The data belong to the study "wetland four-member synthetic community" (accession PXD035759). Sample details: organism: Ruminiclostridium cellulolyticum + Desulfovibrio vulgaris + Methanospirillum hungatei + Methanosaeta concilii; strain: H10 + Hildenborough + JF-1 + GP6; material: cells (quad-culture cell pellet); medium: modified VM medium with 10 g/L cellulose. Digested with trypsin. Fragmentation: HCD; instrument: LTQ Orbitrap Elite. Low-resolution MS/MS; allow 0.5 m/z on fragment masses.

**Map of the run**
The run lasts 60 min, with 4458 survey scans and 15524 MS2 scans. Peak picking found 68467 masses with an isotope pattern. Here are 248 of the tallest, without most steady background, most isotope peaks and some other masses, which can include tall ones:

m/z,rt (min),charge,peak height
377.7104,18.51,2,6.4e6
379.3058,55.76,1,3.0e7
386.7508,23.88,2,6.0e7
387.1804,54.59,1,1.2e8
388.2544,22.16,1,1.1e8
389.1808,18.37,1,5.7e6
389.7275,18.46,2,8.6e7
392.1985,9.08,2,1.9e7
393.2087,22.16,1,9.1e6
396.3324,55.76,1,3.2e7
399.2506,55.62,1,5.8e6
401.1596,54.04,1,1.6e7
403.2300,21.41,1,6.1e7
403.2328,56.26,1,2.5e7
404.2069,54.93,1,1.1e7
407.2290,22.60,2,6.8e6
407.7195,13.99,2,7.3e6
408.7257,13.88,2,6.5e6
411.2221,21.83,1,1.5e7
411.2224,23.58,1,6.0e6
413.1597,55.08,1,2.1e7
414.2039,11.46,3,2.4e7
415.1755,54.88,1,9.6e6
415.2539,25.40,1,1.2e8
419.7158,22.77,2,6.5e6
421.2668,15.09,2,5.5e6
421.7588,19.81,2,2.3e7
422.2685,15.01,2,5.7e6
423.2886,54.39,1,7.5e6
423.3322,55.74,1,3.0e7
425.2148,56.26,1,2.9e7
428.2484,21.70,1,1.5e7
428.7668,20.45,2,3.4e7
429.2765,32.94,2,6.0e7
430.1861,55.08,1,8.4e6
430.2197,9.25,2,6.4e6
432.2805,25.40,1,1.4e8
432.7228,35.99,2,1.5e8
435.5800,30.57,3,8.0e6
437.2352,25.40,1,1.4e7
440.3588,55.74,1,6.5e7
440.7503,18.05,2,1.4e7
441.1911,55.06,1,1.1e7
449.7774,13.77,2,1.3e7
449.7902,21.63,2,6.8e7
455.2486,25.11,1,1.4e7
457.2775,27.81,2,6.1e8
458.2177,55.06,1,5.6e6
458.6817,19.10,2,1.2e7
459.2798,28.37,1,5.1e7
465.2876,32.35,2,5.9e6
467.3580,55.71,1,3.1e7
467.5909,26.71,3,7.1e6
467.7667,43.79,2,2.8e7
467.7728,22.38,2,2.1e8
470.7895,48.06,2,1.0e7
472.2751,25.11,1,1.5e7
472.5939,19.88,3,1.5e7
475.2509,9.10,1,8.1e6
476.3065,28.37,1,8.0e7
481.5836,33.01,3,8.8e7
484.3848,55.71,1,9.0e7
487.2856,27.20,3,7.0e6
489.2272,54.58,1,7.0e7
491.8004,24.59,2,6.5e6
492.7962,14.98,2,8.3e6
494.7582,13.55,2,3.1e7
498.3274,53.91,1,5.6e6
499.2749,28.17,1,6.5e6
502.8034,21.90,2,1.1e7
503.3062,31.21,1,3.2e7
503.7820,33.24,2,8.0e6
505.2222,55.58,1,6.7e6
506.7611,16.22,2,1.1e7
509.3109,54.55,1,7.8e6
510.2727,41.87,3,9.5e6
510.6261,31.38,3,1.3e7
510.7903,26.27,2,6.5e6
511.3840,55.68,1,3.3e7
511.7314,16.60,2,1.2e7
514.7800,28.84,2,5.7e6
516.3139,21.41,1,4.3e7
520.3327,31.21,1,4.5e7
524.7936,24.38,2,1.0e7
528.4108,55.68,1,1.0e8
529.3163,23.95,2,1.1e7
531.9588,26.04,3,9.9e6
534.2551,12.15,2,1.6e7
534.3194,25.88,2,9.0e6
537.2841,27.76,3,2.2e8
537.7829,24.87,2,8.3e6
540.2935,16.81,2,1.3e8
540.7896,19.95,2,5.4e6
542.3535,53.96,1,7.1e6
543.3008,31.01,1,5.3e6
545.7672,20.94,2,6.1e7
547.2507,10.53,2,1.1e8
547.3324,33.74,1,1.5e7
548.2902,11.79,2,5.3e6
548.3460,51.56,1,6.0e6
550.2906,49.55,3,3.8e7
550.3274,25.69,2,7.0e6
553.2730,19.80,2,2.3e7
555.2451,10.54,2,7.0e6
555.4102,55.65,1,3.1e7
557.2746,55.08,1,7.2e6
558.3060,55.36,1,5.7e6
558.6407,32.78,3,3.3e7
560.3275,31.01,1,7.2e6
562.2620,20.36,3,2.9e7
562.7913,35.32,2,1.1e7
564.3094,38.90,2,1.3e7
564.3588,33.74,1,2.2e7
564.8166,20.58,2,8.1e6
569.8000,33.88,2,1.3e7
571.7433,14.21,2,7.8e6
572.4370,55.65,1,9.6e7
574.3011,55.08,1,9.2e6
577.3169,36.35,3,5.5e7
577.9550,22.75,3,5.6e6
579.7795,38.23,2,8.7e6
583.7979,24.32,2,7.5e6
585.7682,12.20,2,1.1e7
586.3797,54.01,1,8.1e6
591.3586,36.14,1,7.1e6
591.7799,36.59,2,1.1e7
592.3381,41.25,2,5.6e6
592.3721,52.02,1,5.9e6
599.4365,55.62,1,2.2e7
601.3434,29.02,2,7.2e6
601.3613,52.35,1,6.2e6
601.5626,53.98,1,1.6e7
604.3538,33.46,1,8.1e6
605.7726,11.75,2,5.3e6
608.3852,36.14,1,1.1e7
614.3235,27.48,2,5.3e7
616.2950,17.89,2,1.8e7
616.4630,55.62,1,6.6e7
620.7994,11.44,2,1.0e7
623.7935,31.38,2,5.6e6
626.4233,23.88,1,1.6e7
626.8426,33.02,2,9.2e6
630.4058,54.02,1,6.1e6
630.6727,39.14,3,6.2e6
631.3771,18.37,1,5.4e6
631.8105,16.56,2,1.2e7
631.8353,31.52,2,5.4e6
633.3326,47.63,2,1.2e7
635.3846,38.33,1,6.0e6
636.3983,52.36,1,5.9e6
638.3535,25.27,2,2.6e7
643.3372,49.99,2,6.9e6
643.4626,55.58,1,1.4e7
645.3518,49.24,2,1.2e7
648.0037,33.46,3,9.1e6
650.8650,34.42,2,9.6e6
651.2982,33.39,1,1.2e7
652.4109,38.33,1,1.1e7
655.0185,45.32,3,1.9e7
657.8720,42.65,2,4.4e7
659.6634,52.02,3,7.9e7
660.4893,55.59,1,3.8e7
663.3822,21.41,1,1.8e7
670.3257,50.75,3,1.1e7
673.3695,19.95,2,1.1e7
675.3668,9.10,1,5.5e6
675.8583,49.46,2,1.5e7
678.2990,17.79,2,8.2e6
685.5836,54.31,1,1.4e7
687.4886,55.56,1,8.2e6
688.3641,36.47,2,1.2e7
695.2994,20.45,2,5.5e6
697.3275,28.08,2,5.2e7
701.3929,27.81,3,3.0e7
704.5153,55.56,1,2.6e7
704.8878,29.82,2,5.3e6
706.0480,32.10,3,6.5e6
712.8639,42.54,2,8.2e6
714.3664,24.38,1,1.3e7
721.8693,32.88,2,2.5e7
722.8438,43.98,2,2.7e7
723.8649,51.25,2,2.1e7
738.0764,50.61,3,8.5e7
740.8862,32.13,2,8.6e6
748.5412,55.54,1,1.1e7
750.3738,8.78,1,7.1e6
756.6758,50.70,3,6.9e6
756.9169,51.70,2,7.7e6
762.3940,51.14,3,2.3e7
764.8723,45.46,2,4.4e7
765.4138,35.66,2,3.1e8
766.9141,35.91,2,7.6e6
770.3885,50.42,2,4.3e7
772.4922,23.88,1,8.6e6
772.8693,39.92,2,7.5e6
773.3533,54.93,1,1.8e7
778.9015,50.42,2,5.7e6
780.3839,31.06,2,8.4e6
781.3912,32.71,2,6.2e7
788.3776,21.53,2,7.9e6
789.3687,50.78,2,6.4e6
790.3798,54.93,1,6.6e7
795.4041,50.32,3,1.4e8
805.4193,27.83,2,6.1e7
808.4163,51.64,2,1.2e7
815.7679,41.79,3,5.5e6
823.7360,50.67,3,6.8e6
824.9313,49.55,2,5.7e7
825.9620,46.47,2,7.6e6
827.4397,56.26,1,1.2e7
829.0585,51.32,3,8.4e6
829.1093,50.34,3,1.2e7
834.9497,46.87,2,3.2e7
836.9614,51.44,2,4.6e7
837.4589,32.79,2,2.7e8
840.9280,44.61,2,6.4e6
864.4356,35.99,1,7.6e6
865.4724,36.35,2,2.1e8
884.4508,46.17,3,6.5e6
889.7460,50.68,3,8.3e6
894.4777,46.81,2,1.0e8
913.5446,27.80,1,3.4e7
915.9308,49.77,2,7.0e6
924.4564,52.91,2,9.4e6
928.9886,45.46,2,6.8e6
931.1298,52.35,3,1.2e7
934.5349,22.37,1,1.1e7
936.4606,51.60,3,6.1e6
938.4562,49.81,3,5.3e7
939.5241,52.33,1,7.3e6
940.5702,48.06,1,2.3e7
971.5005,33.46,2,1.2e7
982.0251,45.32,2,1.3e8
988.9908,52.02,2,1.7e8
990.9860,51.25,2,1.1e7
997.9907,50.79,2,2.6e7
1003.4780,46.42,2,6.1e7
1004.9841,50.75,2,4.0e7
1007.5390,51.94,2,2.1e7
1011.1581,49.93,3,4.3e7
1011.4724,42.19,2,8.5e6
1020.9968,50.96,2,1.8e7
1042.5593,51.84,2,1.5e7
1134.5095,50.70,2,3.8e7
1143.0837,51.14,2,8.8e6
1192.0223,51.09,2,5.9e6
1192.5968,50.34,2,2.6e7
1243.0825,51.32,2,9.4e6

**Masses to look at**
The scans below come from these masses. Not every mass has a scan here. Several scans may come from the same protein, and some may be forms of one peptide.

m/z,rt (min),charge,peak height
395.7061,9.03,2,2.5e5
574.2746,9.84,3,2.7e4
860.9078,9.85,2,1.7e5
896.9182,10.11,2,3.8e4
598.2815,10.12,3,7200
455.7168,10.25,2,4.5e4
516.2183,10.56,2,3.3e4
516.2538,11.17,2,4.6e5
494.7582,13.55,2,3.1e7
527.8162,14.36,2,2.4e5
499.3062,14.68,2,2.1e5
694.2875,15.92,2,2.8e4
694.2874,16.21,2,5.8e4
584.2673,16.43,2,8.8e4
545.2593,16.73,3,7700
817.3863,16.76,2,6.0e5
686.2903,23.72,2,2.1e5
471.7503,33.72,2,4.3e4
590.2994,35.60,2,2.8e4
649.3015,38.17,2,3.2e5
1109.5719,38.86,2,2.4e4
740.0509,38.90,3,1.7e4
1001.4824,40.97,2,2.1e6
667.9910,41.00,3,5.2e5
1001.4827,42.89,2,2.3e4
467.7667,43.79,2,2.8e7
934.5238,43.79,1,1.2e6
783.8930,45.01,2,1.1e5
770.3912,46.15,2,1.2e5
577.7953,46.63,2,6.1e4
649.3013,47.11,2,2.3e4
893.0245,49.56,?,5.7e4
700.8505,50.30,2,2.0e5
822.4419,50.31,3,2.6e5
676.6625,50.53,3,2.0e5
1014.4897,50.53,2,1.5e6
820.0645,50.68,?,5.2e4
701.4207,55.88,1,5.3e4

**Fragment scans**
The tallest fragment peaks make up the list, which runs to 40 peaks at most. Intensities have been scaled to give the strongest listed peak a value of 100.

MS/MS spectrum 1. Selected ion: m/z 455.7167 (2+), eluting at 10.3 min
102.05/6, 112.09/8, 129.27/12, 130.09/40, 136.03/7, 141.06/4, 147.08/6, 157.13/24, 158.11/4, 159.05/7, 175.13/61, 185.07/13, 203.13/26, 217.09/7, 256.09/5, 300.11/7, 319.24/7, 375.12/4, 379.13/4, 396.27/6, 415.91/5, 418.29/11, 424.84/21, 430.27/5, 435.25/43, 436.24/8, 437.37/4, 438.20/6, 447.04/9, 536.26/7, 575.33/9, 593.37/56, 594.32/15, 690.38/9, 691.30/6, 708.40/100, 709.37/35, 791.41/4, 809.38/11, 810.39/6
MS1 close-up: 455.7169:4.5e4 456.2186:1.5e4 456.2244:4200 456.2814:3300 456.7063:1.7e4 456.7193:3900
Best hit: TTDGTPYR
How sure: 99%
Source protein: Flagellar basal-body rod protein FlgC (Ccel_2053, B8I3Q6)
Peaks accounted for:
y6 708.40
y1 or a2 175.13
y5 593.37
y3 435.25
y6 iso1 709.37
b2 203.13
y1-H2O 157.13
y5 iso1 594.32
b2-H2O 185.07
y3-NH3 418.29
y7 809.38
y6-H2O 690.38
parent-H2O^2 447.04
y5-H2O 575.33
y3 iso1 436.24
y4 536.26
Imm-Y 136.03
b3-H2O 300.11
y7 iso1 810.39
y7-H2O 791.41
b4 375.12

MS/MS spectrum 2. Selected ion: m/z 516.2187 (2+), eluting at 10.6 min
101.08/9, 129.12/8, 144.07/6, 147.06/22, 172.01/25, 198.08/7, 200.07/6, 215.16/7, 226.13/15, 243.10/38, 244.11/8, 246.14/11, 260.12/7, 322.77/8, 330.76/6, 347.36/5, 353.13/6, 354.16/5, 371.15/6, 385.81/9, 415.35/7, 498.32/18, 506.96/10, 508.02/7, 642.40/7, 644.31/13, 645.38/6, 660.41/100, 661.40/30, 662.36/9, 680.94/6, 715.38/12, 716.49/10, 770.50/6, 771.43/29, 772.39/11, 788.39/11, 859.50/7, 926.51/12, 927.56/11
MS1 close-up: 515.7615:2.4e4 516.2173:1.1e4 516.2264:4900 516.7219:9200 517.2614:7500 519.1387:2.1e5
Best hit: unknown

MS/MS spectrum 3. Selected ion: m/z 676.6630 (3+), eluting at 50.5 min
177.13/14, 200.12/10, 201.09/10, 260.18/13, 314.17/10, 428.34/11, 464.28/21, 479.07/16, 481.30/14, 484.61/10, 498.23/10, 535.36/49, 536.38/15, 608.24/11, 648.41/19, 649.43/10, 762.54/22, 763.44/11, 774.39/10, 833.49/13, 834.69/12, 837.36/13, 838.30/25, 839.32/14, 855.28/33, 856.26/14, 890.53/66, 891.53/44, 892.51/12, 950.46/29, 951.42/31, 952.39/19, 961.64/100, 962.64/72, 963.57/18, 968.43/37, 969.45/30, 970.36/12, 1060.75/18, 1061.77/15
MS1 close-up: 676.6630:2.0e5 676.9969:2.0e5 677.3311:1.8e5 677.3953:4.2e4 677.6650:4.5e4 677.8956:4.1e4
Best hit: EYGM[+15.9949]EDNLVAGANIAGFLK
How sure: 99%
Source protein: Glutamate dehydrogenase (Ccel_2430, B8I5M4)
Peaks accounted for:
y10 961.64
y10 iso1 962.64
y9 890.53
y5 535.36
y9 iso1 891.53
b8 968.43
b7 855.28
b8-NH3 951.42
y18^2 or b8-H2O 950.46
b7-NH3 838.30
y7 762.54
y4 464.28
y6 648.41
b8-NH3 iso1 952.39
y11 1060.75
y11 iso1 1061.77
y5 iso1 536.38
b7 iso1 856.26
b7-NH3 iso1 839.32
y10^2 481.30
b7-H2O 837.36
y2 260.18
y8 833.49
b7^2 428.34
y7 iso1 763.44
b5-H2O 608.24
y6 iso1 649.43

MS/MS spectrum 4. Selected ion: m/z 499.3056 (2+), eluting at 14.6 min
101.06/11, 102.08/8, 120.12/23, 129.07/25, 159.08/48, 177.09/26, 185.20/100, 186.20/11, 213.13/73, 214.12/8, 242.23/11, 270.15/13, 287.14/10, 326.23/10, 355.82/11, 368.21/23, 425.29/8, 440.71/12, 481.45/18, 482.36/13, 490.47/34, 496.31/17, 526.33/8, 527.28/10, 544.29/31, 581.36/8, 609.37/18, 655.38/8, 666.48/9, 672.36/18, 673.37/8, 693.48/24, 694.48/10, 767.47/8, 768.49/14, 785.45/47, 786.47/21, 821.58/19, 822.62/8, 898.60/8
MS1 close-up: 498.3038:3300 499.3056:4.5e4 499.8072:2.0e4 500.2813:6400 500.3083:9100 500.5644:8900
Best hit: VLIKPAAQGT
How sure: 99%
Source protein: Small ribosomal subunit protein uS5 (rpsE, B8I7Z6)
Peaks accounted for:
a2 185.20
b2 213.13
y2-H2O 159.08
y8 785.45
parent-H2O^2 490.47
y6 544.29
y2 177.09
b7 693.48
y1 120.12
y8 iso1 786.47
b8 821.58
y7 672.36
b7 iso1 694.48
b3 326.23
y3-H2O 287.14
y6-NH3 527.28
b8 iso1 822.62
y7-NH3 655.38
y7 iso1 673.37
y8-H2O 767.47
y9 898.60

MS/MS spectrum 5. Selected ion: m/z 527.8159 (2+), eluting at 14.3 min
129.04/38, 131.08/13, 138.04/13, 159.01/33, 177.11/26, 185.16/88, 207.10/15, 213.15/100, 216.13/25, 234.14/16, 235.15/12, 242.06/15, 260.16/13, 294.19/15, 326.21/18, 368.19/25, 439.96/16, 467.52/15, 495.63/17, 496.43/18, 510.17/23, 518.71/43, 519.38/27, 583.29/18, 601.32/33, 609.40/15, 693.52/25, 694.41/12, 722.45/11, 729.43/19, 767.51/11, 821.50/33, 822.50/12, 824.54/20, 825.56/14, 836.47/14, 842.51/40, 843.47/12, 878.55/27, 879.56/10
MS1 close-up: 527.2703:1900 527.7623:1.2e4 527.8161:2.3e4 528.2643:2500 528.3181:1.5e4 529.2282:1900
Relative to scan 4, this peptide measures about 57.02 Da heavier. Recurring here: scan 4's b2, b3, b7 and b8. Moved by the same mass: that scan's y1 to 177.11 (y2 here), y2 to 234.14 (y3 here), y6 to 601.32 (y7 here), y7 to 729.43 (y8 here), y8 to 842.51 (y9 here).
Best hit: VLIKPAAQGTG
How sure: 99%
Source protein: Small ribosomal subunit protein uS5 (rpsE, B8I7Z6)
Peaks accounted for:
b2 213.15
a2 185.16
parent-H2O^2 518.71
y9 842.51
b8 821.50
y7 601.32
b9 878.55
y2 177.11
y3-H2O 216.13
b7 693.52
y8 729.43
b3 326.21
y7-H2O 583.29
y3 234.14
b9^2 439.96
b8 iso1 822.50
y9 iso1 843.47
b7 iso1 694.41
b9 iso1 879.56

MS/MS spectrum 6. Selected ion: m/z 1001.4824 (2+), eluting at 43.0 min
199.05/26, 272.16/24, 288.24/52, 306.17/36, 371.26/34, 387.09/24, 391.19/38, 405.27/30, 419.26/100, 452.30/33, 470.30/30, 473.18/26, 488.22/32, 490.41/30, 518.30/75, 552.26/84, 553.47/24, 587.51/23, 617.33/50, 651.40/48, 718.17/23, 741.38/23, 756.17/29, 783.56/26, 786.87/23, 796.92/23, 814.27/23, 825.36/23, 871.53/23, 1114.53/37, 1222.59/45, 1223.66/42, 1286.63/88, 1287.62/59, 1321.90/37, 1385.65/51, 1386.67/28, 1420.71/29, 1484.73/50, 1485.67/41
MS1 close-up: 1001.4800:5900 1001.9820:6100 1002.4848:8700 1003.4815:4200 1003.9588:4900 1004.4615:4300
Best hit: FSALVVVGDENGYVGSGM[+15.9949]GK
How sure: 99%
Source protein: Small ribosomal subunit protein uS5 (rpsE, B8I7Z6)
Peaks accounted for:
b4 419.26
y13 1286.63
y6 552.26
b5 518.30
y13 iso1 1287.62
b3-H2O 288.24
y14 1385.65
b6 617.33
y15 1484.73
y7 651.40
y15 iso1 1485.67
y4-NH3 or a4 391.19
y11 1114.53
b3 306.17
a5 490.41
y14 iso1 1386.67
y16-H2O^2 783.56
y9 871.53
y8 814.27

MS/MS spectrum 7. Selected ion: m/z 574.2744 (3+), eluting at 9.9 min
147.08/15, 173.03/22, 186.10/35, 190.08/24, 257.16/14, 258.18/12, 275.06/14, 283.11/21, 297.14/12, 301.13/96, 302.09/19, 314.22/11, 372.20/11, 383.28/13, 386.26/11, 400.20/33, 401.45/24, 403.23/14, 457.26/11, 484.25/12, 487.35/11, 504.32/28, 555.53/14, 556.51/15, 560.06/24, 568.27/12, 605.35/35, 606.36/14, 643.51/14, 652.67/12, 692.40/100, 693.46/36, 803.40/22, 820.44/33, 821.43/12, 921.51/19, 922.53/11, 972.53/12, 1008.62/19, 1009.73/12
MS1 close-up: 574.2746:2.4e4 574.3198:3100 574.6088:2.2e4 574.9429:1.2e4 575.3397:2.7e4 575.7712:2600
Best hit: DGQVGQQSTQSTTQQK
How sure: 99%
Source protein: Uncharacterized protein (Ccel_0135, B8I4G9)
Peaks accounted for:
y6 692.40
b3 301.13
y6 iso1 693.46
y5 605.35
b4 400.20
y7 820.44
y4 504.32
y15^2 or y7-NH3 803.40
b2 173.03
b3-H2O 283.11
y8 921.51
y9 1008.62
y1 147.08
y3 403.23
y5 iso1 606.36
y2 275.06
y2-H2O 257.16
y7 iso1 821.43
y9 iso1 1009.73
y3-NH3 386.26
b5 457.26
y4-NH3 487.35
a4 372.20
y8 iso1 922.53

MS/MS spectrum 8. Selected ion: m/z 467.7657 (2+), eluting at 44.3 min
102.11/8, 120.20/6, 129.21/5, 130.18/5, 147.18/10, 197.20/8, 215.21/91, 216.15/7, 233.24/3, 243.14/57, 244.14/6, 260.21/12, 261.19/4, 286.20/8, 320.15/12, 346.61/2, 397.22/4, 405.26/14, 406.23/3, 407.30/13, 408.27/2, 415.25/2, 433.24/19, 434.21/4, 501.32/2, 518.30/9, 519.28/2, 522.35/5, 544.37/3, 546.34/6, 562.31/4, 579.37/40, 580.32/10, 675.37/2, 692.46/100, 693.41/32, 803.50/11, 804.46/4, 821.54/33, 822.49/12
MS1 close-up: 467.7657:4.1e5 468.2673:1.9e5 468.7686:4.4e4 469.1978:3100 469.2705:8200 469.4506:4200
Best hit: LEIGDFIK
How sure: 99%
Source protein: Large ribosomal subunit protein bL19 (rplS, B8I7T6)
Peaks accounted for:
y6 692.46
a2 215.21
b2 243.14
y5 579.37
y7 821.54
y6 iso1 693.41
y3 407.30
y7 iso1 822.49
y2 260.21
y7-H2O 803.50
y1 147.18
y5 iso1 580.32
Imm-F 120.20
y1-NH3 130.18
y4 522.35
y1-H2O 129.21
y5-NH3 562.31
y3 iso1 408.27

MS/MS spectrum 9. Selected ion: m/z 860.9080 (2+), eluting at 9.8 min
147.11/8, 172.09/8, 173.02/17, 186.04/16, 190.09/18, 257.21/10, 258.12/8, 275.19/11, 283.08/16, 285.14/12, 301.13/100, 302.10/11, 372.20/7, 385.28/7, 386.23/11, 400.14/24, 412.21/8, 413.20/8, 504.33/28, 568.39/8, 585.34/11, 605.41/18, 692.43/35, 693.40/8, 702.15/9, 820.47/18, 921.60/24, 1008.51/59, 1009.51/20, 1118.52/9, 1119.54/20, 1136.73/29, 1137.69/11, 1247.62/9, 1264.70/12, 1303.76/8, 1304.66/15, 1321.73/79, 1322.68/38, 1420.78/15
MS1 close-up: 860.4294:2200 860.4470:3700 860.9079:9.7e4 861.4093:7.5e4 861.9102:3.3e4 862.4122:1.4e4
Same neutral mass as scan 7, in a different charge state and at about the same time. The peaks in common include that scan's y1, y2, y4, y5, y6, y7, y8 and y9.
Best hit: DGQVGQQSTQSTTQQK
How sure: 99%
Source protein: Uncharacterized protein (Ccel_0135, B8I4G9)
Peaks accounted for:
b3 301.13
y12 1321.73
y9 1008.51
y12 iso1 1322.68
y6 692.43
y10 1136.73
y4 504.33
b4 400.14
y8 921.60
y9 iso1 1009.51
y10-NH3 1119.54
y5 605.41
y7 820.47
b2 173.02
b3-H2O 283.08
y12-NH3 1304.66
y13 1420.78
y11 1264.70
y3-NH3 386.23
y10 iso1 1137.69
b6 585.34
y2 275.19
y2-H2O 257.21
y10-H2O 1118.52
y13-H2O^2 702.15
y11-NH3 1247.62
b6-NH3 568.39
y6 iso1 693.40
y12-H2O 1303.76
y1 147.11
a4 372.20
y3-H2O 385.28

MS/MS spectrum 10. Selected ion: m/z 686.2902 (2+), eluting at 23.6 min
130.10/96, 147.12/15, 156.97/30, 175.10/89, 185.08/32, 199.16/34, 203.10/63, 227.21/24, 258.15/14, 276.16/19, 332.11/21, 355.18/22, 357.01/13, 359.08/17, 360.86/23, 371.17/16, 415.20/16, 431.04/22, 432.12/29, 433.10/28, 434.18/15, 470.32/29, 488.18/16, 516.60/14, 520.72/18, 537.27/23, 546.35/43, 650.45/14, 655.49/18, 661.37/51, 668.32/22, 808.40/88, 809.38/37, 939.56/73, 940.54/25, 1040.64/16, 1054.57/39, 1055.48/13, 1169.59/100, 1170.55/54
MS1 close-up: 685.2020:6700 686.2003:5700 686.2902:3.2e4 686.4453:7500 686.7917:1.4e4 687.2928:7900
Best hit: TTDDMFDNGVEK
How sure: 99%
Source protein: Pyruvate kinase (Ccel_2569, B8I6Q5)
Peaks accounted for:
y10 1169.59
a2 175.10
y7 808.40
y8 939.56
b2 203.10
y10 iso1 1170.55
y6 661.37
y5 546.35
y9 1054.57
y7 iso1 809.38
b2-H2O 185.08
y8^2 470.32
y4 432.12
y2 276.16
b4-H2O or y4-NH3 415.20
y1 147.12
y2-H2O 258.15
y9 iso1 1055.48

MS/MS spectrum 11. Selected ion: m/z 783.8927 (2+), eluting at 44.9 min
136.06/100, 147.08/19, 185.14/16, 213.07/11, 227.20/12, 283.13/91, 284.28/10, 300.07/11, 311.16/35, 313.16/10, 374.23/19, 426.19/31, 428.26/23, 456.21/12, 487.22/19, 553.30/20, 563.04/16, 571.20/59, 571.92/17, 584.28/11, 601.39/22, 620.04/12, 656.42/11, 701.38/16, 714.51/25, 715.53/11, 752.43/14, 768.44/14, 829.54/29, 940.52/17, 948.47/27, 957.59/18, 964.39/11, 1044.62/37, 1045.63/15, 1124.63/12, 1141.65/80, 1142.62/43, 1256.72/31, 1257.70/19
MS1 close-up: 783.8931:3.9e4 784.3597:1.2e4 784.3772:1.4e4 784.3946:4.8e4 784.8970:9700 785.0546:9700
Best hit: YFDPSQDLNINLK
How sure: 99%
Source protein: Cell envelope-related transcriptional attenuator (Ccel_1717, B8I2S5)
Peaks accounted for:
a2 283.13
y10 1141.65
y10^2 571.20
y10 iso1 1142.62
y9 1044.62
b2 311.16
y11 1256.72
b3 426.19
y7 829.54
b8-H2O 948.47
y6 714.51
y5 601.39
y4 487.22
y11 iso1 1257.70
y1 147.08
y3 374.23
y8 957.59
y8-NH3 940.52
y9 iso1 1045.63
y11-H2O^2 620.04
y10-NH3 1124.63
y6 iso1 715.53
y5-NH3 584.28

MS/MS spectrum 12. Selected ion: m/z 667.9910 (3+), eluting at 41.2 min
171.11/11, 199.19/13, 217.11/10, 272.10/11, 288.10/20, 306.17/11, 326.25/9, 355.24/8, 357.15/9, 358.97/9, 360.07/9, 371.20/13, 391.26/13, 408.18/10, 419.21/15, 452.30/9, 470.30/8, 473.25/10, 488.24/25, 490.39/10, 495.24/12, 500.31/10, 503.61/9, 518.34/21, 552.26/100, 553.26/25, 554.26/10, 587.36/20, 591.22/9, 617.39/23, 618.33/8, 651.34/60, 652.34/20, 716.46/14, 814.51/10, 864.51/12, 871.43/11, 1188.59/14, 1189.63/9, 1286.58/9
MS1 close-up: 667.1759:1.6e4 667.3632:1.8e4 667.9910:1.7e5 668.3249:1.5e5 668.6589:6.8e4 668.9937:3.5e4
The same neutral mass as scan 6, at another charge, but 2 min earlier. Recurring here: that scan's b4, b5, b6, y6, y7, y8, y9 and y13.
Best hit: FSALVVVGDENGYVGSGM[+15.9949]GK
How sure: 99%
Source protein: Small ribosomal subunit protein uS5 (rpsE, B8I7Z6)
Peaks accounted for:
y6 552.26
y7 651.34
y6 iso1 553.26
b6 617.39
b5 518.34
y7 iso1 652.34
b3-H2O 288.10
b4 419.21
b7 716.46
b12 1188.59
a4 or y4-NH3 391.26
y5 495.24
b3 306.17
y9 871.43
y4 408.18
b2-H2O 217.11
y8 814.51
b5-H2O or b10-H2O^2 500.31
b7^2 358.97
b12 iso1 1189.63
y13 1286.58
y7^2 326.25
b6 iso1 618.33

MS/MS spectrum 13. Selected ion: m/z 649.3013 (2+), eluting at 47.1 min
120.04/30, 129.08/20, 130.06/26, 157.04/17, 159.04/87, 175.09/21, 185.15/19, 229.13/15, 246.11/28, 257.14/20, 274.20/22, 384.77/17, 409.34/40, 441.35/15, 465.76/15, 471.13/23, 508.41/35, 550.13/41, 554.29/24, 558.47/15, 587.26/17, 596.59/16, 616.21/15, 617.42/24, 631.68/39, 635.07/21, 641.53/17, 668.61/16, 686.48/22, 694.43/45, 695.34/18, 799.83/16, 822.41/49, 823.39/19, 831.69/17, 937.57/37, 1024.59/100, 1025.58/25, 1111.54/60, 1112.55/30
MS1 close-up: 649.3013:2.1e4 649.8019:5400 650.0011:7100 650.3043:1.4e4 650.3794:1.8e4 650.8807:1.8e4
Best hit: WSSDGAWVYAR
How sure: 99%
Source protein: SH3 type 3 domain protein (Ccel_1893, B8I398)
Peaks accounted for:
y9 1024.59
y10 1111.54
y7 822.41
y5 694.43
y3 409.34
y8 937.57
y4 508.41
y10 iso1 1112.55
a2 or y2 246.11
y9 iso1 1025.58
b2 274.20
y1 175.09
b2-NH3 257.14
y7 iso1 823.39
y5 iso1 695.34
y2-NH3 229.13

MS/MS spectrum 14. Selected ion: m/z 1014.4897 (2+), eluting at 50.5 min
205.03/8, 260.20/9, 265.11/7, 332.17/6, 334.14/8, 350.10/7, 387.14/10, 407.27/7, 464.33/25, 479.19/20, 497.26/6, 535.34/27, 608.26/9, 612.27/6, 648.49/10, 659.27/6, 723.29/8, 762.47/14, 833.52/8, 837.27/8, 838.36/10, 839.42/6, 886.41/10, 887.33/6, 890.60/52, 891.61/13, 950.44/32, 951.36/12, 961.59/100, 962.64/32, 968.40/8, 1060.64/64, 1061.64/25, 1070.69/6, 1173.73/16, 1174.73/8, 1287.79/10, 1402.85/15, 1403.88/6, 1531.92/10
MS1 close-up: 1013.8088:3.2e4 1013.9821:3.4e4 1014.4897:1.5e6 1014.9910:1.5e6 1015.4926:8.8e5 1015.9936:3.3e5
The same neutral mass as scan 3, at another charge and at about the same time. Shared peaks include that scan's y4, y5, y6, y7, y8, y9, y10 and y11.
Best hit: EYGM[+15.9949]EDNLVAGANIAGFLK
How sure: 99%
Source protein: Glutamate dehydrogenase (Ccel_2430, B8I5M4)
Peaks accounted for:
y10 961.59
y11 1060.64
y9 890.60
y10 iso1 962.64
b8-H2O 950.44
y5 535.34
y4 464.33
y11 iso1 1061.64
b4-H2O 479.19
y12 1173.73
y14 1402.85
y7 762.47
y9 iso1 891.61
b7-NH3 838.36
y15 1531.92
y6 648.49
y13 1287.79
b5-H2O 608.26
y2 260.20
y12 iso1 1174.73
b8 968.40
y8 833.52
b6-H2O 723.29
b7-H2O 837.27
b3 350.10
a2 265.11
y3 407.27
y14 iso1 1403.88
b4 497.26
b3-H2O 332.17
b7-NH3 iso1 839.42

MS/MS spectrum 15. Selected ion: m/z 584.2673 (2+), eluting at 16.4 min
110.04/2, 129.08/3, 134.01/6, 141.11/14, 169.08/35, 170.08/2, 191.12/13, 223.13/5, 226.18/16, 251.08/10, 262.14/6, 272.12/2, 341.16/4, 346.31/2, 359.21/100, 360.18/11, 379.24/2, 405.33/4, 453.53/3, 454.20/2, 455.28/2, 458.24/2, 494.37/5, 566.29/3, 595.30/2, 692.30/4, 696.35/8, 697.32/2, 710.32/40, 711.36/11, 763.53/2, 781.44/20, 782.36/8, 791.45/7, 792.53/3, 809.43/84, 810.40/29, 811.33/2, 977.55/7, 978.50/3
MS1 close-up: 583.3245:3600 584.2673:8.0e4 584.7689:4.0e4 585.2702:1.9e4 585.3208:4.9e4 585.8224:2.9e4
Best hit: HIGADTDVPAGD
How sure: 99%
Source protein: Glutamate dehydrogenase (Ccel_2430, B8I5M4)
Peaks accounted for:
y4 359.21
b8 809.43
b7 710.32
b8 iso1 810.40
a8 781.44
y2 191.12
y4 iso1 360.18
b7 iso1 711.36
b2 251.08
b8-H2O 791.45
b10 977.55
y1 134.01
y3 262.14
a2 223.13
b5 494.37
y4-H2O 341.16
b7-H2O 692.30
b10 iso1 978.50
b8-H2O iso1 792.53
y5 458.24
b4 379.24
b6 595.30

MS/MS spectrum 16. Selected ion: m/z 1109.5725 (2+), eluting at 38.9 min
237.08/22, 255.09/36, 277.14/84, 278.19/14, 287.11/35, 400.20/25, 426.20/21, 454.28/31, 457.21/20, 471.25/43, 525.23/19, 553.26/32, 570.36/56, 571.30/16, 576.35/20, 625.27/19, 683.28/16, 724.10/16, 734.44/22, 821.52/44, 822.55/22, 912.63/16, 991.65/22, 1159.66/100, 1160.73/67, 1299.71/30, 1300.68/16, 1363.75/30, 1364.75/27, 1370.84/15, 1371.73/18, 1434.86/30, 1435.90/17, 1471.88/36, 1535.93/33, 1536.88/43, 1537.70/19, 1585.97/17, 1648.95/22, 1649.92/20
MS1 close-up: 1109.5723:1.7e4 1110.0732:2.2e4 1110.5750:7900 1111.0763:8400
Best hit: NGDLAVITAGM[+15.9949]PAGISGTTNTLK
How sure: 99%
Source protein: Pyruvate kinase (Ccel_2569, B8I6Q5)
Peaks accounted for:
y12 1159.66
y12 iso1 1160.73
b6 570.36
y8 821.52
b5 471.25
b3 287.11
y16 1535.93
b6-NH3 553.26
b5-NH3 454.28
y15 1434.86
y14 1363.75
y14 iso1 1364.75
b4 400.20
y10 991.65
y7 734.44
y17 1648.95
y8 iso1 822.55
y17 iso1 1649.92
y5 576.35
y15 iso1 1435.90
b10 912.63
b6 iso1 571.30
b7 683.28

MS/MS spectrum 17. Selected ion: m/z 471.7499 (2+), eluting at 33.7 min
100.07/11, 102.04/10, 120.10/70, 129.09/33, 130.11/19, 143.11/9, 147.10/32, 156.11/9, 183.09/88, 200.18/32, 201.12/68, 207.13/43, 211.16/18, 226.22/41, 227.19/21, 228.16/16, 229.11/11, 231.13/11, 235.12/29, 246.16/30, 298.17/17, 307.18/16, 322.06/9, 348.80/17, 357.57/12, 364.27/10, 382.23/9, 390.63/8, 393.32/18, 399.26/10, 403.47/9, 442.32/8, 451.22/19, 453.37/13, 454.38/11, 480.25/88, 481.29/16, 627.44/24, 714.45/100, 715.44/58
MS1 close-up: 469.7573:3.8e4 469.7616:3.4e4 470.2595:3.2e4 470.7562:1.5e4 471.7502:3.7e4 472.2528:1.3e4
Best hit: EVSFSFVK
How sure: 99%
Source protein: Indole-3-glycerol phosphate synthase (trpC, B8I0V0)
Peaks accounted for:
y6 714.45
y4 480.25
Imm-F 120.10
a2 201.12
y6 iso1 715.44
y1-H2O 129.09
y1 147.10
y2 246.16
y5 627.44
b2-H2O 211.16
y3 393.32
b3-H2O 298.17
y4 iso1 481.29
b2 229.11
a1 102.04

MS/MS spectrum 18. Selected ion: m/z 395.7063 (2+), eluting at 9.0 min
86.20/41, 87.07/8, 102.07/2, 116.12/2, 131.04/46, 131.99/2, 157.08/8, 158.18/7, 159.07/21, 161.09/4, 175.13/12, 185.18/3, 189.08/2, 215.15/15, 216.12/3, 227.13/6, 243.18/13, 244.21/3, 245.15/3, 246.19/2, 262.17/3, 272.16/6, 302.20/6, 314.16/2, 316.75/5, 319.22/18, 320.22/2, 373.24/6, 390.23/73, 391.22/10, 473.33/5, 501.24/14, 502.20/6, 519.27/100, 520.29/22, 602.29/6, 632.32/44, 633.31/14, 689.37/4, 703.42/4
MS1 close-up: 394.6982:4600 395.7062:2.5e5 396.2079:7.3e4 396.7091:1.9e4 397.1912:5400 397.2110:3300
Best hit: SAIEAGSR
How sure: 99%
Source protein: Indole-3-glycerol phosphate synthase (trpC, B8I0V0)
Peaks accounted for:
y5 519.27
y4 390.23
a2 131.04
y6 632.32
Imm-L/I 86.20
y5 iso1 520.29
b2 159.07
y3 319.22
y5-H2O or a6 501.24
y6 iso1 633.31
y1 175.13
y4 iso1 391.22
y1-H2O 157.08
b3 272.16
y3-NH3 302.20
y6^2 316.75
y7 703.42
y2-NH3 245.15
y2 262.17

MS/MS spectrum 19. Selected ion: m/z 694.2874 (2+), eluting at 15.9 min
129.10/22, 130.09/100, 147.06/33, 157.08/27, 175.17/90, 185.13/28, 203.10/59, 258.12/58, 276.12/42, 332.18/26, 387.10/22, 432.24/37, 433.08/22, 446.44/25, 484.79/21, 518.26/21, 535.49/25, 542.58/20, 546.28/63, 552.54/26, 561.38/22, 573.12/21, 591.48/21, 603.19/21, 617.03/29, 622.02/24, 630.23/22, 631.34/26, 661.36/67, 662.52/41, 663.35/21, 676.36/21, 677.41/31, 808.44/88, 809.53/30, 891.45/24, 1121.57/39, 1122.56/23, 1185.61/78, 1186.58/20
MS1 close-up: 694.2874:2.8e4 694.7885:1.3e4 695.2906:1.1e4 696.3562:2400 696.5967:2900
Compared with scan 10, the neutral mass is about 15.99 Da heavier. Shared peaks include that scan's b2, y1, y2, y4, y5, y6 and y7. Moved by the same mass: scan 10's y10 to 1185.61.
Best hit: TTDDM[+15.9949]FDNGVEK
How sure: 99%
Source protein: Pyruvate kinase (Ccel_2569, B8I6Q5)
Peaks accounted for:
y1-NH3 130.09
a2 175.17
y7 808.44
y10 1185.61
y6 661.36
y5 546.28
b2 203.10
y2-H2O 258.12
y2 276.12
y4 432.24
y1 147.06
y7 iso1 809.53
b2-H2O 185.13
y1-H2O 129.10
y10 iso1 1186.58

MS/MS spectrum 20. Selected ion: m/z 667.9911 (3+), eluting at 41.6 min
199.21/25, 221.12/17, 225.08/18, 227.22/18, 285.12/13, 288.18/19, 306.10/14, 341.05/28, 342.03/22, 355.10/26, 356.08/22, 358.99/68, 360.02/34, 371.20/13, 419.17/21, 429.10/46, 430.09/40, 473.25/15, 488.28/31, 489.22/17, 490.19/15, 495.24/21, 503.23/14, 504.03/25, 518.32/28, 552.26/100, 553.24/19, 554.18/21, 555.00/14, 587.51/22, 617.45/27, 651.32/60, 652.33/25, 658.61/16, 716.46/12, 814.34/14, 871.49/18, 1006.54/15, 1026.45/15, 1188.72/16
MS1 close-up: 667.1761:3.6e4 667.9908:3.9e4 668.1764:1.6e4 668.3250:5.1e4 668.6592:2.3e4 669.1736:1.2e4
The same precursor as scan 12 and at about the same time. Recurring here: that scan's b7, b7^2, b12, y5, y6, y7, y8 and y9.
Best hit: FSALVVVGDENGYVGSGM[+15.9949]GK
How sure: 99%
Source protein: Small ribosomal subunit protein uS5 (rpsE, B8I7Z6)
Peaks accounted for:
y6 552.26
b7^2 358.99
y7 651.32
b5 518.32
b6 617.45
y7 iso1 652.33
y5 495.24
b4 419.17
b3-H2O 288.18
y6 iso1 553.24
y9 871.49
b12 1188.72
b3 306.10
y8 814.34
b7 716.46

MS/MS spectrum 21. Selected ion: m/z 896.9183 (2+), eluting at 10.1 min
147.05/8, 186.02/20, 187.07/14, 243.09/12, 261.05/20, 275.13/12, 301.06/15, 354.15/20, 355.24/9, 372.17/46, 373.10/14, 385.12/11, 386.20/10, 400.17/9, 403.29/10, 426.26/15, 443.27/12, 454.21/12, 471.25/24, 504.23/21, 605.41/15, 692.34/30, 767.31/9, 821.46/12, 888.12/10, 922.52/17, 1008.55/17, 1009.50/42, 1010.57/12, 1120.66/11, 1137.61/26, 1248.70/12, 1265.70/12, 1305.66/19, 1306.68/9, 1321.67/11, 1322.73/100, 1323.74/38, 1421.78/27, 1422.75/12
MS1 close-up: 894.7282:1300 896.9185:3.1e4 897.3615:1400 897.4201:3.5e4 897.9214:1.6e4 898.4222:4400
Compared with scan 9, this peptide measures about 72.02 Da heavier. Shared peaks include scan 9's y1, y2, y4, y5 and y6.
Best hit: ADGQVGQQSTQ[+0.9840]STTQQK
How sure: 98%
Source protein: Uncharacterized protein (Ccel_0135, B8I4G9)
Peaks accounted for:
y12 1322.73
b4 372.17
y9 1009.50
y12 iso1 1323.74
y6 692.34
y13 1421.78
y10 1137.61
b5 471.25
y4 504.23
b4-H2O 354.15
y12-NH3 1305.66
y8 922.52
y5 605.41
b4 iso1 373.10
y7 821.46
a5 443.27
b5-NH3 454.21
y11 1265.70
y13 iso1 1422.75
y2 275.13
y11-NH3 1248.70
y9 iso1 1010.57
y10-NH3 1120.66
parent-H2O^2 888.12
y3 403.29
b8-NH3 767.31
y12-NH3 iso1 1306.68
y1 147.05

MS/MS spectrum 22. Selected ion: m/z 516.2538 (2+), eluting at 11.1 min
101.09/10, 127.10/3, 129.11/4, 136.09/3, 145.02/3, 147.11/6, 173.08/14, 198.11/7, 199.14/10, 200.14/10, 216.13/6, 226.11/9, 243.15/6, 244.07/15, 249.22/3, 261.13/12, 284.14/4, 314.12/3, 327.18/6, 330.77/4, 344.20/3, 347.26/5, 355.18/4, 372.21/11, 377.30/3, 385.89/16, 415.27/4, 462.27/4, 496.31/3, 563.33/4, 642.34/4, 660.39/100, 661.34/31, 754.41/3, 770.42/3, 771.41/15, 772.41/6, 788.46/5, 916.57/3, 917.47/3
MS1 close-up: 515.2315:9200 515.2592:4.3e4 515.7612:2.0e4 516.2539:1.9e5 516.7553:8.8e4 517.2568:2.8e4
Best hit: no peptide assigned

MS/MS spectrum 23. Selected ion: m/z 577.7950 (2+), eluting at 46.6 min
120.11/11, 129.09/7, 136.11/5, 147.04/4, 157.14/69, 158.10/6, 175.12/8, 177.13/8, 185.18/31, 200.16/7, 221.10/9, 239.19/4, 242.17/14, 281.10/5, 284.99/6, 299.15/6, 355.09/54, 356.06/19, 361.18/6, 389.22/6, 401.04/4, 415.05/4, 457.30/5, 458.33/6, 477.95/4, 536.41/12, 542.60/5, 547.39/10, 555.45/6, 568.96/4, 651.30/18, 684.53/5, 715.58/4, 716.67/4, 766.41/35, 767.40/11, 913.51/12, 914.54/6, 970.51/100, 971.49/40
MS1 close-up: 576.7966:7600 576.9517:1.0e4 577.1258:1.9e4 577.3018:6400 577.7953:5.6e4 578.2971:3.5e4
Best hit: ALGFDDFTIR
How sure: 99%
Source protein: Histidine--tRNA ligase (hisS, B8I3F2)
Peaks accounted for:
y8 970.51
a2 157.14
y8 iso1 971.49
y6 766.41
b2 185.18
y5 651.30
b3 242.17
y7 913.51
y4 536.41
Imm-F 120.11
y6 iso1 767.40
y1 175.12
y7 iso1 914.54
a4 361.18
y7^2 457.30
parent-H2O^2 568.96

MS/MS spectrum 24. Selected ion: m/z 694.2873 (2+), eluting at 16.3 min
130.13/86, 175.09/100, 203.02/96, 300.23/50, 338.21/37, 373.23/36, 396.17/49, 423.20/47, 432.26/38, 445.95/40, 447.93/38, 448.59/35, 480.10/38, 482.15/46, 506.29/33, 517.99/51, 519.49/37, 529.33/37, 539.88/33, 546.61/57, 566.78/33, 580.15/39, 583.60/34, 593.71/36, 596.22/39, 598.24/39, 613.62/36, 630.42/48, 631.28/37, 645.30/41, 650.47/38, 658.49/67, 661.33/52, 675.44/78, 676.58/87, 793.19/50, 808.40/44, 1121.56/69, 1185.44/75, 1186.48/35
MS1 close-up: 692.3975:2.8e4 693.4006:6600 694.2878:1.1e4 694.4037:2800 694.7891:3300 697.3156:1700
Same precursor as scan 19 and at about the same time. The peaks in common include scan 19's b2, y4, y6, y7 and y10.
Best hit: TTDDM[+15.9949]FDNGVEK
How sure: 90%
Source protein: Pyruvate kinase (Ccel_2569, B8I6Q5)
Peaks accounted for:
a2 175.09
b2 203.02
y10 1185.44
y6 661.33
y7 808.40
b5 580.15
y4 432.26
y10 iso1 1186.48

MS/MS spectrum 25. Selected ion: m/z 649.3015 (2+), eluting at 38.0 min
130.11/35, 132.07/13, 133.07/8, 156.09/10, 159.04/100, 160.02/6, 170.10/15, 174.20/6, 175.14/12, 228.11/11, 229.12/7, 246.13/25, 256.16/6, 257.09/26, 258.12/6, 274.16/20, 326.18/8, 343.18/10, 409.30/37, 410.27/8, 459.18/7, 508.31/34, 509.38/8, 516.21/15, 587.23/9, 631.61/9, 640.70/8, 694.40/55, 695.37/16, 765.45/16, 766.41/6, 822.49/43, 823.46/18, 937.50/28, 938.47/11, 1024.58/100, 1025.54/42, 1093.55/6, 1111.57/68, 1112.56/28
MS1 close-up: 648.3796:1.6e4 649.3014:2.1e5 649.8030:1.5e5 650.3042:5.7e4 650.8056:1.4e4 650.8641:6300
Same precursor as scan 13, but 9 min earlier. Shared peaks include scan 13's y1, y3, y4, y5, y7, y8, y9 and y10.
Best hit: WSSDGAWVYAR
How sure: 99%
Source protein: SH3 type 3 domain protein (Ccel_1893, B8I398)
Peaks accounted for:
y9 1024.58
y10 1111.57
y5 694.40
y7 822.49
y9 iso1 1025.54
y3 409.30
y4 508.31
y8 937.50
y10 iso1 1112.56
b2-NH3 257.09
a2 or y2 246.13
b2 274.16
y7 iso1 823.46
y5 iso1 695.37
y6 765.45
y1 175.14
y8 iso1 938.47
y2-H2O 228.11
b3-H2O 343.18
y4 iso1 509.38
y3 iso1 410.27
b4-NH3 459.18
y10-H2O 1093.55
y6 iso1 766.41
b2-H2O 256.16

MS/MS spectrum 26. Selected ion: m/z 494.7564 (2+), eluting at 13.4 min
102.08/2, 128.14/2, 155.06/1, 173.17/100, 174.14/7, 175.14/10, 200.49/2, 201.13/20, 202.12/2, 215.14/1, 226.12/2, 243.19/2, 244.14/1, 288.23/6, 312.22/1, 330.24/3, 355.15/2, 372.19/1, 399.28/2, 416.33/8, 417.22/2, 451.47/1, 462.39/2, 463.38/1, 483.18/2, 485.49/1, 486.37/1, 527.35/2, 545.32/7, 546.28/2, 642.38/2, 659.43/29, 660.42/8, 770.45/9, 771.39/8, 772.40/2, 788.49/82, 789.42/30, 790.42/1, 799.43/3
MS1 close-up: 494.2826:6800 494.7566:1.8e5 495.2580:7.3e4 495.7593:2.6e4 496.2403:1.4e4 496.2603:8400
Best hit: SIENEQIR
How sure: 99%
Source protein: Large ribosomal subunit protein bL19 (rplS, B8I7T6)
Peaks accounted for:
a2 173.17
y6 788.49
y6 iso1 789.42
y5 659.43
b2 201.13
y1 175.14
y6-H2O 770.45
y5 iso1 660.42
y3 416.33
y2 288.23
b3 330.24
y3 iso1 417.22

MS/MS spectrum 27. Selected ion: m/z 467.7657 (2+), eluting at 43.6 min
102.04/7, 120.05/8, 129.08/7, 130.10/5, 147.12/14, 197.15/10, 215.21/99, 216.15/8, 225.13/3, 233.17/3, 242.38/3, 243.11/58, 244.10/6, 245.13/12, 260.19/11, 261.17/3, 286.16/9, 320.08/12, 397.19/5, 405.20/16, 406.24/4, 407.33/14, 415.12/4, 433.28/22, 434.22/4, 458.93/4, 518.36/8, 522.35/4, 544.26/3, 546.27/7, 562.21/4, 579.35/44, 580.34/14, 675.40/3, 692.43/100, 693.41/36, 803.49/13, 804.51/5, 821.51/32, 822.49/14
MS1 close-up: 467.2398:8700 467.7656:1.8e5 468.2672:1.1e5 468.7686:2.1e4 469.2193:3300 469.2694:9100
Same precursor as scan 8. The peaks in common include that scan's b2, y1, y2, y3, y4, y5, y6 and y7.
Best hit: LEIGDFIK
How sure: 99%
Source protein: Large ribosomal subunit protein bL19 (rplS, B8I7T6)
Peaks accounted for:
y6 692.43
a2 215.21
b2 243.11
y5 579.35
y6 iso1 693.41
y7 821.51
y5 iso1 580.34
y7 iso1 822.49
y1 147.12
y3 407.33
y7-H2O 803.49
y2 260.19
Imm-F 120.05
y1-H2O 129.08
parent-H2O^2 458.93
y4 522.35
b2-H2O 225.13

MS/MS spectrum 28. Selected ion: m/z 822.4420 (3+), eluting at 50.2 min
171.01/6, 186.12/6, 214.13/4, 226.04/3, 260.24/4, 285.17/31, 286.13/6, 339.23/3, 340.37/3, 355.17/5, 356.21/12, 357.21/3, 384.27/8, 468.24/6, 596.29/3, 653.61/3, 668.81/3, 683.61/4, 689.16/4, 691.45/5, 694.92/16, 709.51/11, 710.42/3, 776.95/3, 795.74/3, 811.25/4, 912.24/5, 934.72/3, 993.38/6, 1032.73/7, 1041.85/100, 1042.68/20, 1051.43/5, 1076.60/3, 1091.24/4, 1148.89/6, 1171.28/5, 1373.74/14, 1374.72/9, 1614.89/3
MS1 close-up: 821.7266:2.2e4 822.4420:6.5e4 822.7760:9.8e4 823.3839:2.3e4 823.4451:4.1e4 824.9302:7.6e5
Best hit: GINVPGAEIKLPSLTEQDIDDIK
How sure: 90%
Source protein: Pyruvate kinase (Ccel_2569, B8I6Q5)
Peaks accounted for:
y19^2 1041.85
b3 285.17
y19^3 694.92
y12 1373.74
a4 356.21
y12 iso1 1374.72
b4 384.27
y19-H2O^2 1032.73
b2 171.01
y20^2 1091.24
y2 260.24
y9 1076.60
y14 1614.89

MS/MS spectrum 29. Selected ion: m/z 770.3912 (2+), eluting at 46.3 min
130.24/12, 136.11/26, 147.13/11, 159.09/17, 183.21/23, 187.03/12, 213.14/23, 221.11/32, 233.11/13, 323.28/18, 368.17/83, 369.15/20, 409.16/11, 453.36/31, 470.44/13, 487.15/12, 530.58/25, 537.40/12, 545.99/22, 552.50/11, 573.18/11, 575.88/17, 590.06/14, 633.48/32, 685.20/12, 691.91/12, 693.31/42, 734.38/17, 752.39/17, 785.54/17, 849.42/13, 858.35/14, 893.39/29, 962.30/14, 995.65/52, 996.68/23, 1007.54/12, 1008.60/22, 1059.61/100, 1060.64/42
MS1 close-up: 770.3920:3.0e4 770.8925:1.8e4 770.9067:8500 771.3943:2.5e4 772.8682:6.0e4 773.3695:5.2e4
Best hit: YGFIPIDTPM[+15.9949]IEK
How sure: 99%
Source protein: Histidine--tRNA ligase (hisS, B8I3F2)
Peaks accounted for:
y9 1059.61
b3 368.17
y9 iso1 1060.64
b2 221.11
y5 633.48
a4 453.36
y9^2 530.58
b3 iso1 369.15
y6 734.38
y7 849.42
y1 147.13

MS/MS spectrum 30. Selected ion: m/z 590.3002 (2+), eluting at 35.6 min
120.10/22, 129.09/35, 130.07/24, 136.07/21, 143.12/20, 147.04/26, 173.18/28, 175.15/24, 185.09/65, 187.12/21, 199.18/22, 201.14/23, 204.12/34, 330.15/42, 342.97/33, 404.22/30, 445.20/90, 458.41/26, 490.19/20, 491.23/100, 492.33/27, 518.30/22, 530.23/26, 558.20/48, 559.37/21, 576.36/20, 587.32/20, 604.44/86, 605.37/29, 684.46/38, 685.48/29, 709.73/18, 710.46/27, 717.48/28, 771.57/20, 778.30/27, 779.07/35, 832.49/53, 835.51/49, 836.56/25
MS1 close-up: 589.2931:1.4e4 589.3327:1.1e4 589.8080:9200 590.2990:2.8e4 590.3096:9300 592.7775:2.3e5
Best hit: EAM[+15.9949]DLLSSLGK
How sure: 99%
Source protein: Pyrroline-5-carboxylate reductase (proC, B8I2W3)
Peaks accounted for:
y5 491.23
b4-H2O 445.20
y6 604.44
y8 832.49
b5-H2O 558.20
b3-H2O 330.15
y1-H2O 129.09
y2 204.12
y4 404.22
y6 iso1 605.37
y7 717.48
a2 173.18
y5 iso1 492.33
y1 147.04
b2 201.14
y2-NH3 187.12
b5-H2O iso1 559.37
b5 576.36
y6-NH3 587.32
y9^2 490.19

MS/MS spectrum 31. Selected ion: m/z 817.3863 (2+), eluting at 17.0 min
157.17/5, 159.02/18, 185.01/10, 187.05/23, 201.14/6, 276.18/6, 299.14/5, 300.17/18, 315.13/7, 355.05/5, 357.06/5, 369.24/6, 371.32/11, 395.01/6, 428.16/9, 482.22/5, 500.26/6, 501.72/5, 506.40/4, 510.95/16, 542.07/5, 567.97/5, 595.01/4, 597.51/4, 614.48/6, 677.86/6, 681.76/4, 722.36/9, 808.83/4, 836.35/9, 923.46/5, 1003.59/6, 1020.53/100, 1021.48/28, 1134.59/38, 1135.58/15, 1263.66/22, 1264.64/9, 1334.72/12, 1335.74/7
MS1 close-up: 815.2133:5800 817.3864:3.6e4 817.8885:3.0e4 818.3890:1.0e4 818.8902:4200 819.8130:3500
Best hit: SVLAENPSNSETETR
How sure: 99%
Source protein: Cell envelope-related transcriptional attenuator (Ccel_1717, B8I2S5)
Peaks accounted for:
y9 1020.53
y10 1134.59
y9 iso1 1021.48
b2 187.05
y11 1263.66
a2 159.02
b3 300.17
y9^2 510.95
y10 iso1 1135.58
y12 1334.72
b4 371.32
y7 836.35
y11 iso1 1264.64
y6 722.36
y12 iso1 1335.74
y9-NH3 1003.59
b5 500.26
b6 614.48
y2 276.18
b5-H2O 482.22
y10^2 567.97
y8 923.46
y1-H2O 157.17
b6-NH3 597.51
y4 506.40

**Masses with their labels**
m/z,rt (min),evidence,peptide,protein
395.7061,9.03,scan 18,SAIEAGSR,trpC
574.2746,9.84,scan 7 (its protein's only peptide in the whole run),DGQVGQQSTQSTTQQK,Uncharacterized protein (B8I4G9) (rests on one peptide)
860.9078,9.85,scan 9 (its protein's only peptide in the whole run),DGQVGQQSTQSTTQQK,Uncharacterized protein (B8I4G9) (rests on one peptide)
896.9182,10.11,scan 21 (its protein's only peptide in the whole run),ADGQVGQQSTQ[+0.9840]STTQQK,Uncharacterized protein (B8I4G9) (rests on one peptide)
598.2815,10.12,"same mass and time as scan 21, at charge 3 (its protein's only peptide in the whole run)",ADGQVGQQSTQ[+0.9840]STTQQK,Uncharacterized protein (B8I4G9) (rests on one peptide)
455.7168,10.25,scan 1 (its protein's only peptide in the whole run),TTDGTPYR,Flagellar basal-body rod protein FlgC (B8I3Q6) (rests on one peptide)
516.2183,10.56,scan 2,unlabelled,-
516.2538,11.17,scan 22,unlabelled,-
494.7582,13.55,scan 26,SIENEQIR,rplS
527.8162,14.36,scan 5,VLIKPAAQGTG,rpsE
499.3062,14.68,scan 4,VLIKPAAQGT,rpsE
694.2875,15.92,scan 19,TTDDM[+15.9949]FDNGVEK,Pyruvate kinase (B8I6Q5)
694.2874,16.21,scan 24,TTDDM[+15.9949]FDNGVEK,Pyruvate kinase (B8I6Q5)
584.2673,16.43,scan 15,HIGADTDVPAGD,Glutamate dehydrogenase (B8I5M4)
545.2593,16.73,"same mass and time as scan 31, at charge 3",SVLAENPSNSETETR,Cell envelope-related transcriptional attenuator (B8I2S5)
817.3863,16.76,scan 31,SVLAENPSNSETETR,Cell envelope-related transcriptional attenuator (B8I2S5)
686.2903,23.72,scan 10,TTDDMFDNGVEK,Pyruvate kinase (B8I6Q5)
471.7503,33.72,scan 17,EVSFSFVK,trpC
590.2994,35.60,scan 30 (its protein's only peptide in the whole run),EAM[+15.9949]DLLSSLGK,proC (rests on one peptide)
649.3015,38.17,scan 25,WSSDGAWVYAR,SH3 type 3 domain protein (B8I398)
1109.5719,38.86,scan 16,NGDLAVITAGM[+15.9949]PAGISGTTNTLK,Pyruvate kinase (B8I6Q5)
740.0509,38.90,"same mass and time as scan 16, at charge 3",NGDLAVITAGM[+15.9949]PAGISGTTNTLK,Pyruvate kinase (B8I6Q5)
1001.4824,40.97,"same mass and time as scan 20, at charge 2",FSALVVVGDENGYVGSGM[+15.9949]GK,rpsE
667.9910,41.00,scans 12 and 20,FSALVVVGDENGYVGSGM[+15.9949]GK,rpsE
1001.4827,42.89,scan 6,FSALVVVGDENGYVGSGM[+15.9949]GK,rpsE
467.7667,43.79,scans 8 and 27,LEIGDFIK,rplS
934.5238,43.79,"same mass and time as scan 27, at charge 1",LEIGDFIK,rplS
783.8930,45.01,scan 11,YFDPSQDLNINLK,Cell envelope-related transcriptional attenuator (B8I2S5)
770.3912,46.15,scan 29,YGFIPIDTPM[+15.9949]IEK,hisS
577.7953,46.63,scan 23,ALGFDDFTIR,hisS
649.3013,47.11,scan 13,WSSDGAWVYAR,SH3 type 3 domain protein (B8I398)
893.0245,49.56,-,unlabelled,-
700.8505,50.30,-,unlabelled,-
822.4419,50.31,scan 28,GINVPGAEIKLPSLTEQDIDDIK,Pyruvate kinase (B8I6Q5)
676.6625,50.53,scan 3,EYGM[+15.9949]EDNLVAGANIAGFLK,Glutamate dehydrogenase (B8I5M4)
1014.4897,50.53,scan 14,EYGM[+15.9949]EDNLVAGANIAGFLK,Glutamate dehydrogenase (B8I5M4)
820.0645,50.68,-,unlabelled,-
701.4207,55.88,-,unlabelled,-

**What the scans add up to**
- Scans 3, 14 and 15: 2 peptides of Glutamate dehydrogenase (Ccel_2430, B8I5M4). These scans cover residues 154-165 and 415-433 of its 445 residues.
- Scans 4, 5, 6, 12 and 20: 3 peptides of Small ribosomal subunit protein uS5 (rpsE, B8I7Z6). These scans cover residues 34-53 and 95-105 of its 167 residues.
- Scans 7, 9 and 21: 2 peptides of Uncharacterized protein (Ccel_0135, B8I4G9). These scans cover residues 15-31 of its 154 residues.
- Scans 8, 26 and 27: 2 peptides of Large ribosomal subunit protein bL19 (rplS, B8I7T6). These scans cover residues 6-13 and 19-26 of its 116 residues.
- Scans 10, 16, 19, 24 and 28: 3 peptides of Pyruvate kinase (Ccel_2569, B8I6Q5). These scans cover residues 155-177, 425-436 and 445-467 of its 580 residues.
- Scans 11 and 31: 2 peptides of Cell envelope-related transcriptional attenuator (Ccel_1717, B8I2S5). These scans cover residues 183-195 and 358-372 of its 379 residues.
- Scans 17 and 18: 2 peptides of Indole-3-glycerol phosphate synthase (trpC, B8I0V0). These scans cover residues 20-27 and 175-182 of its 260 residues.
- Scans 23 and 29: 2 peptides of Histidine--tRNA ligase (hisS, B8I3F2). These scans cover residues 39-51 and 155-164 of its 442 residues.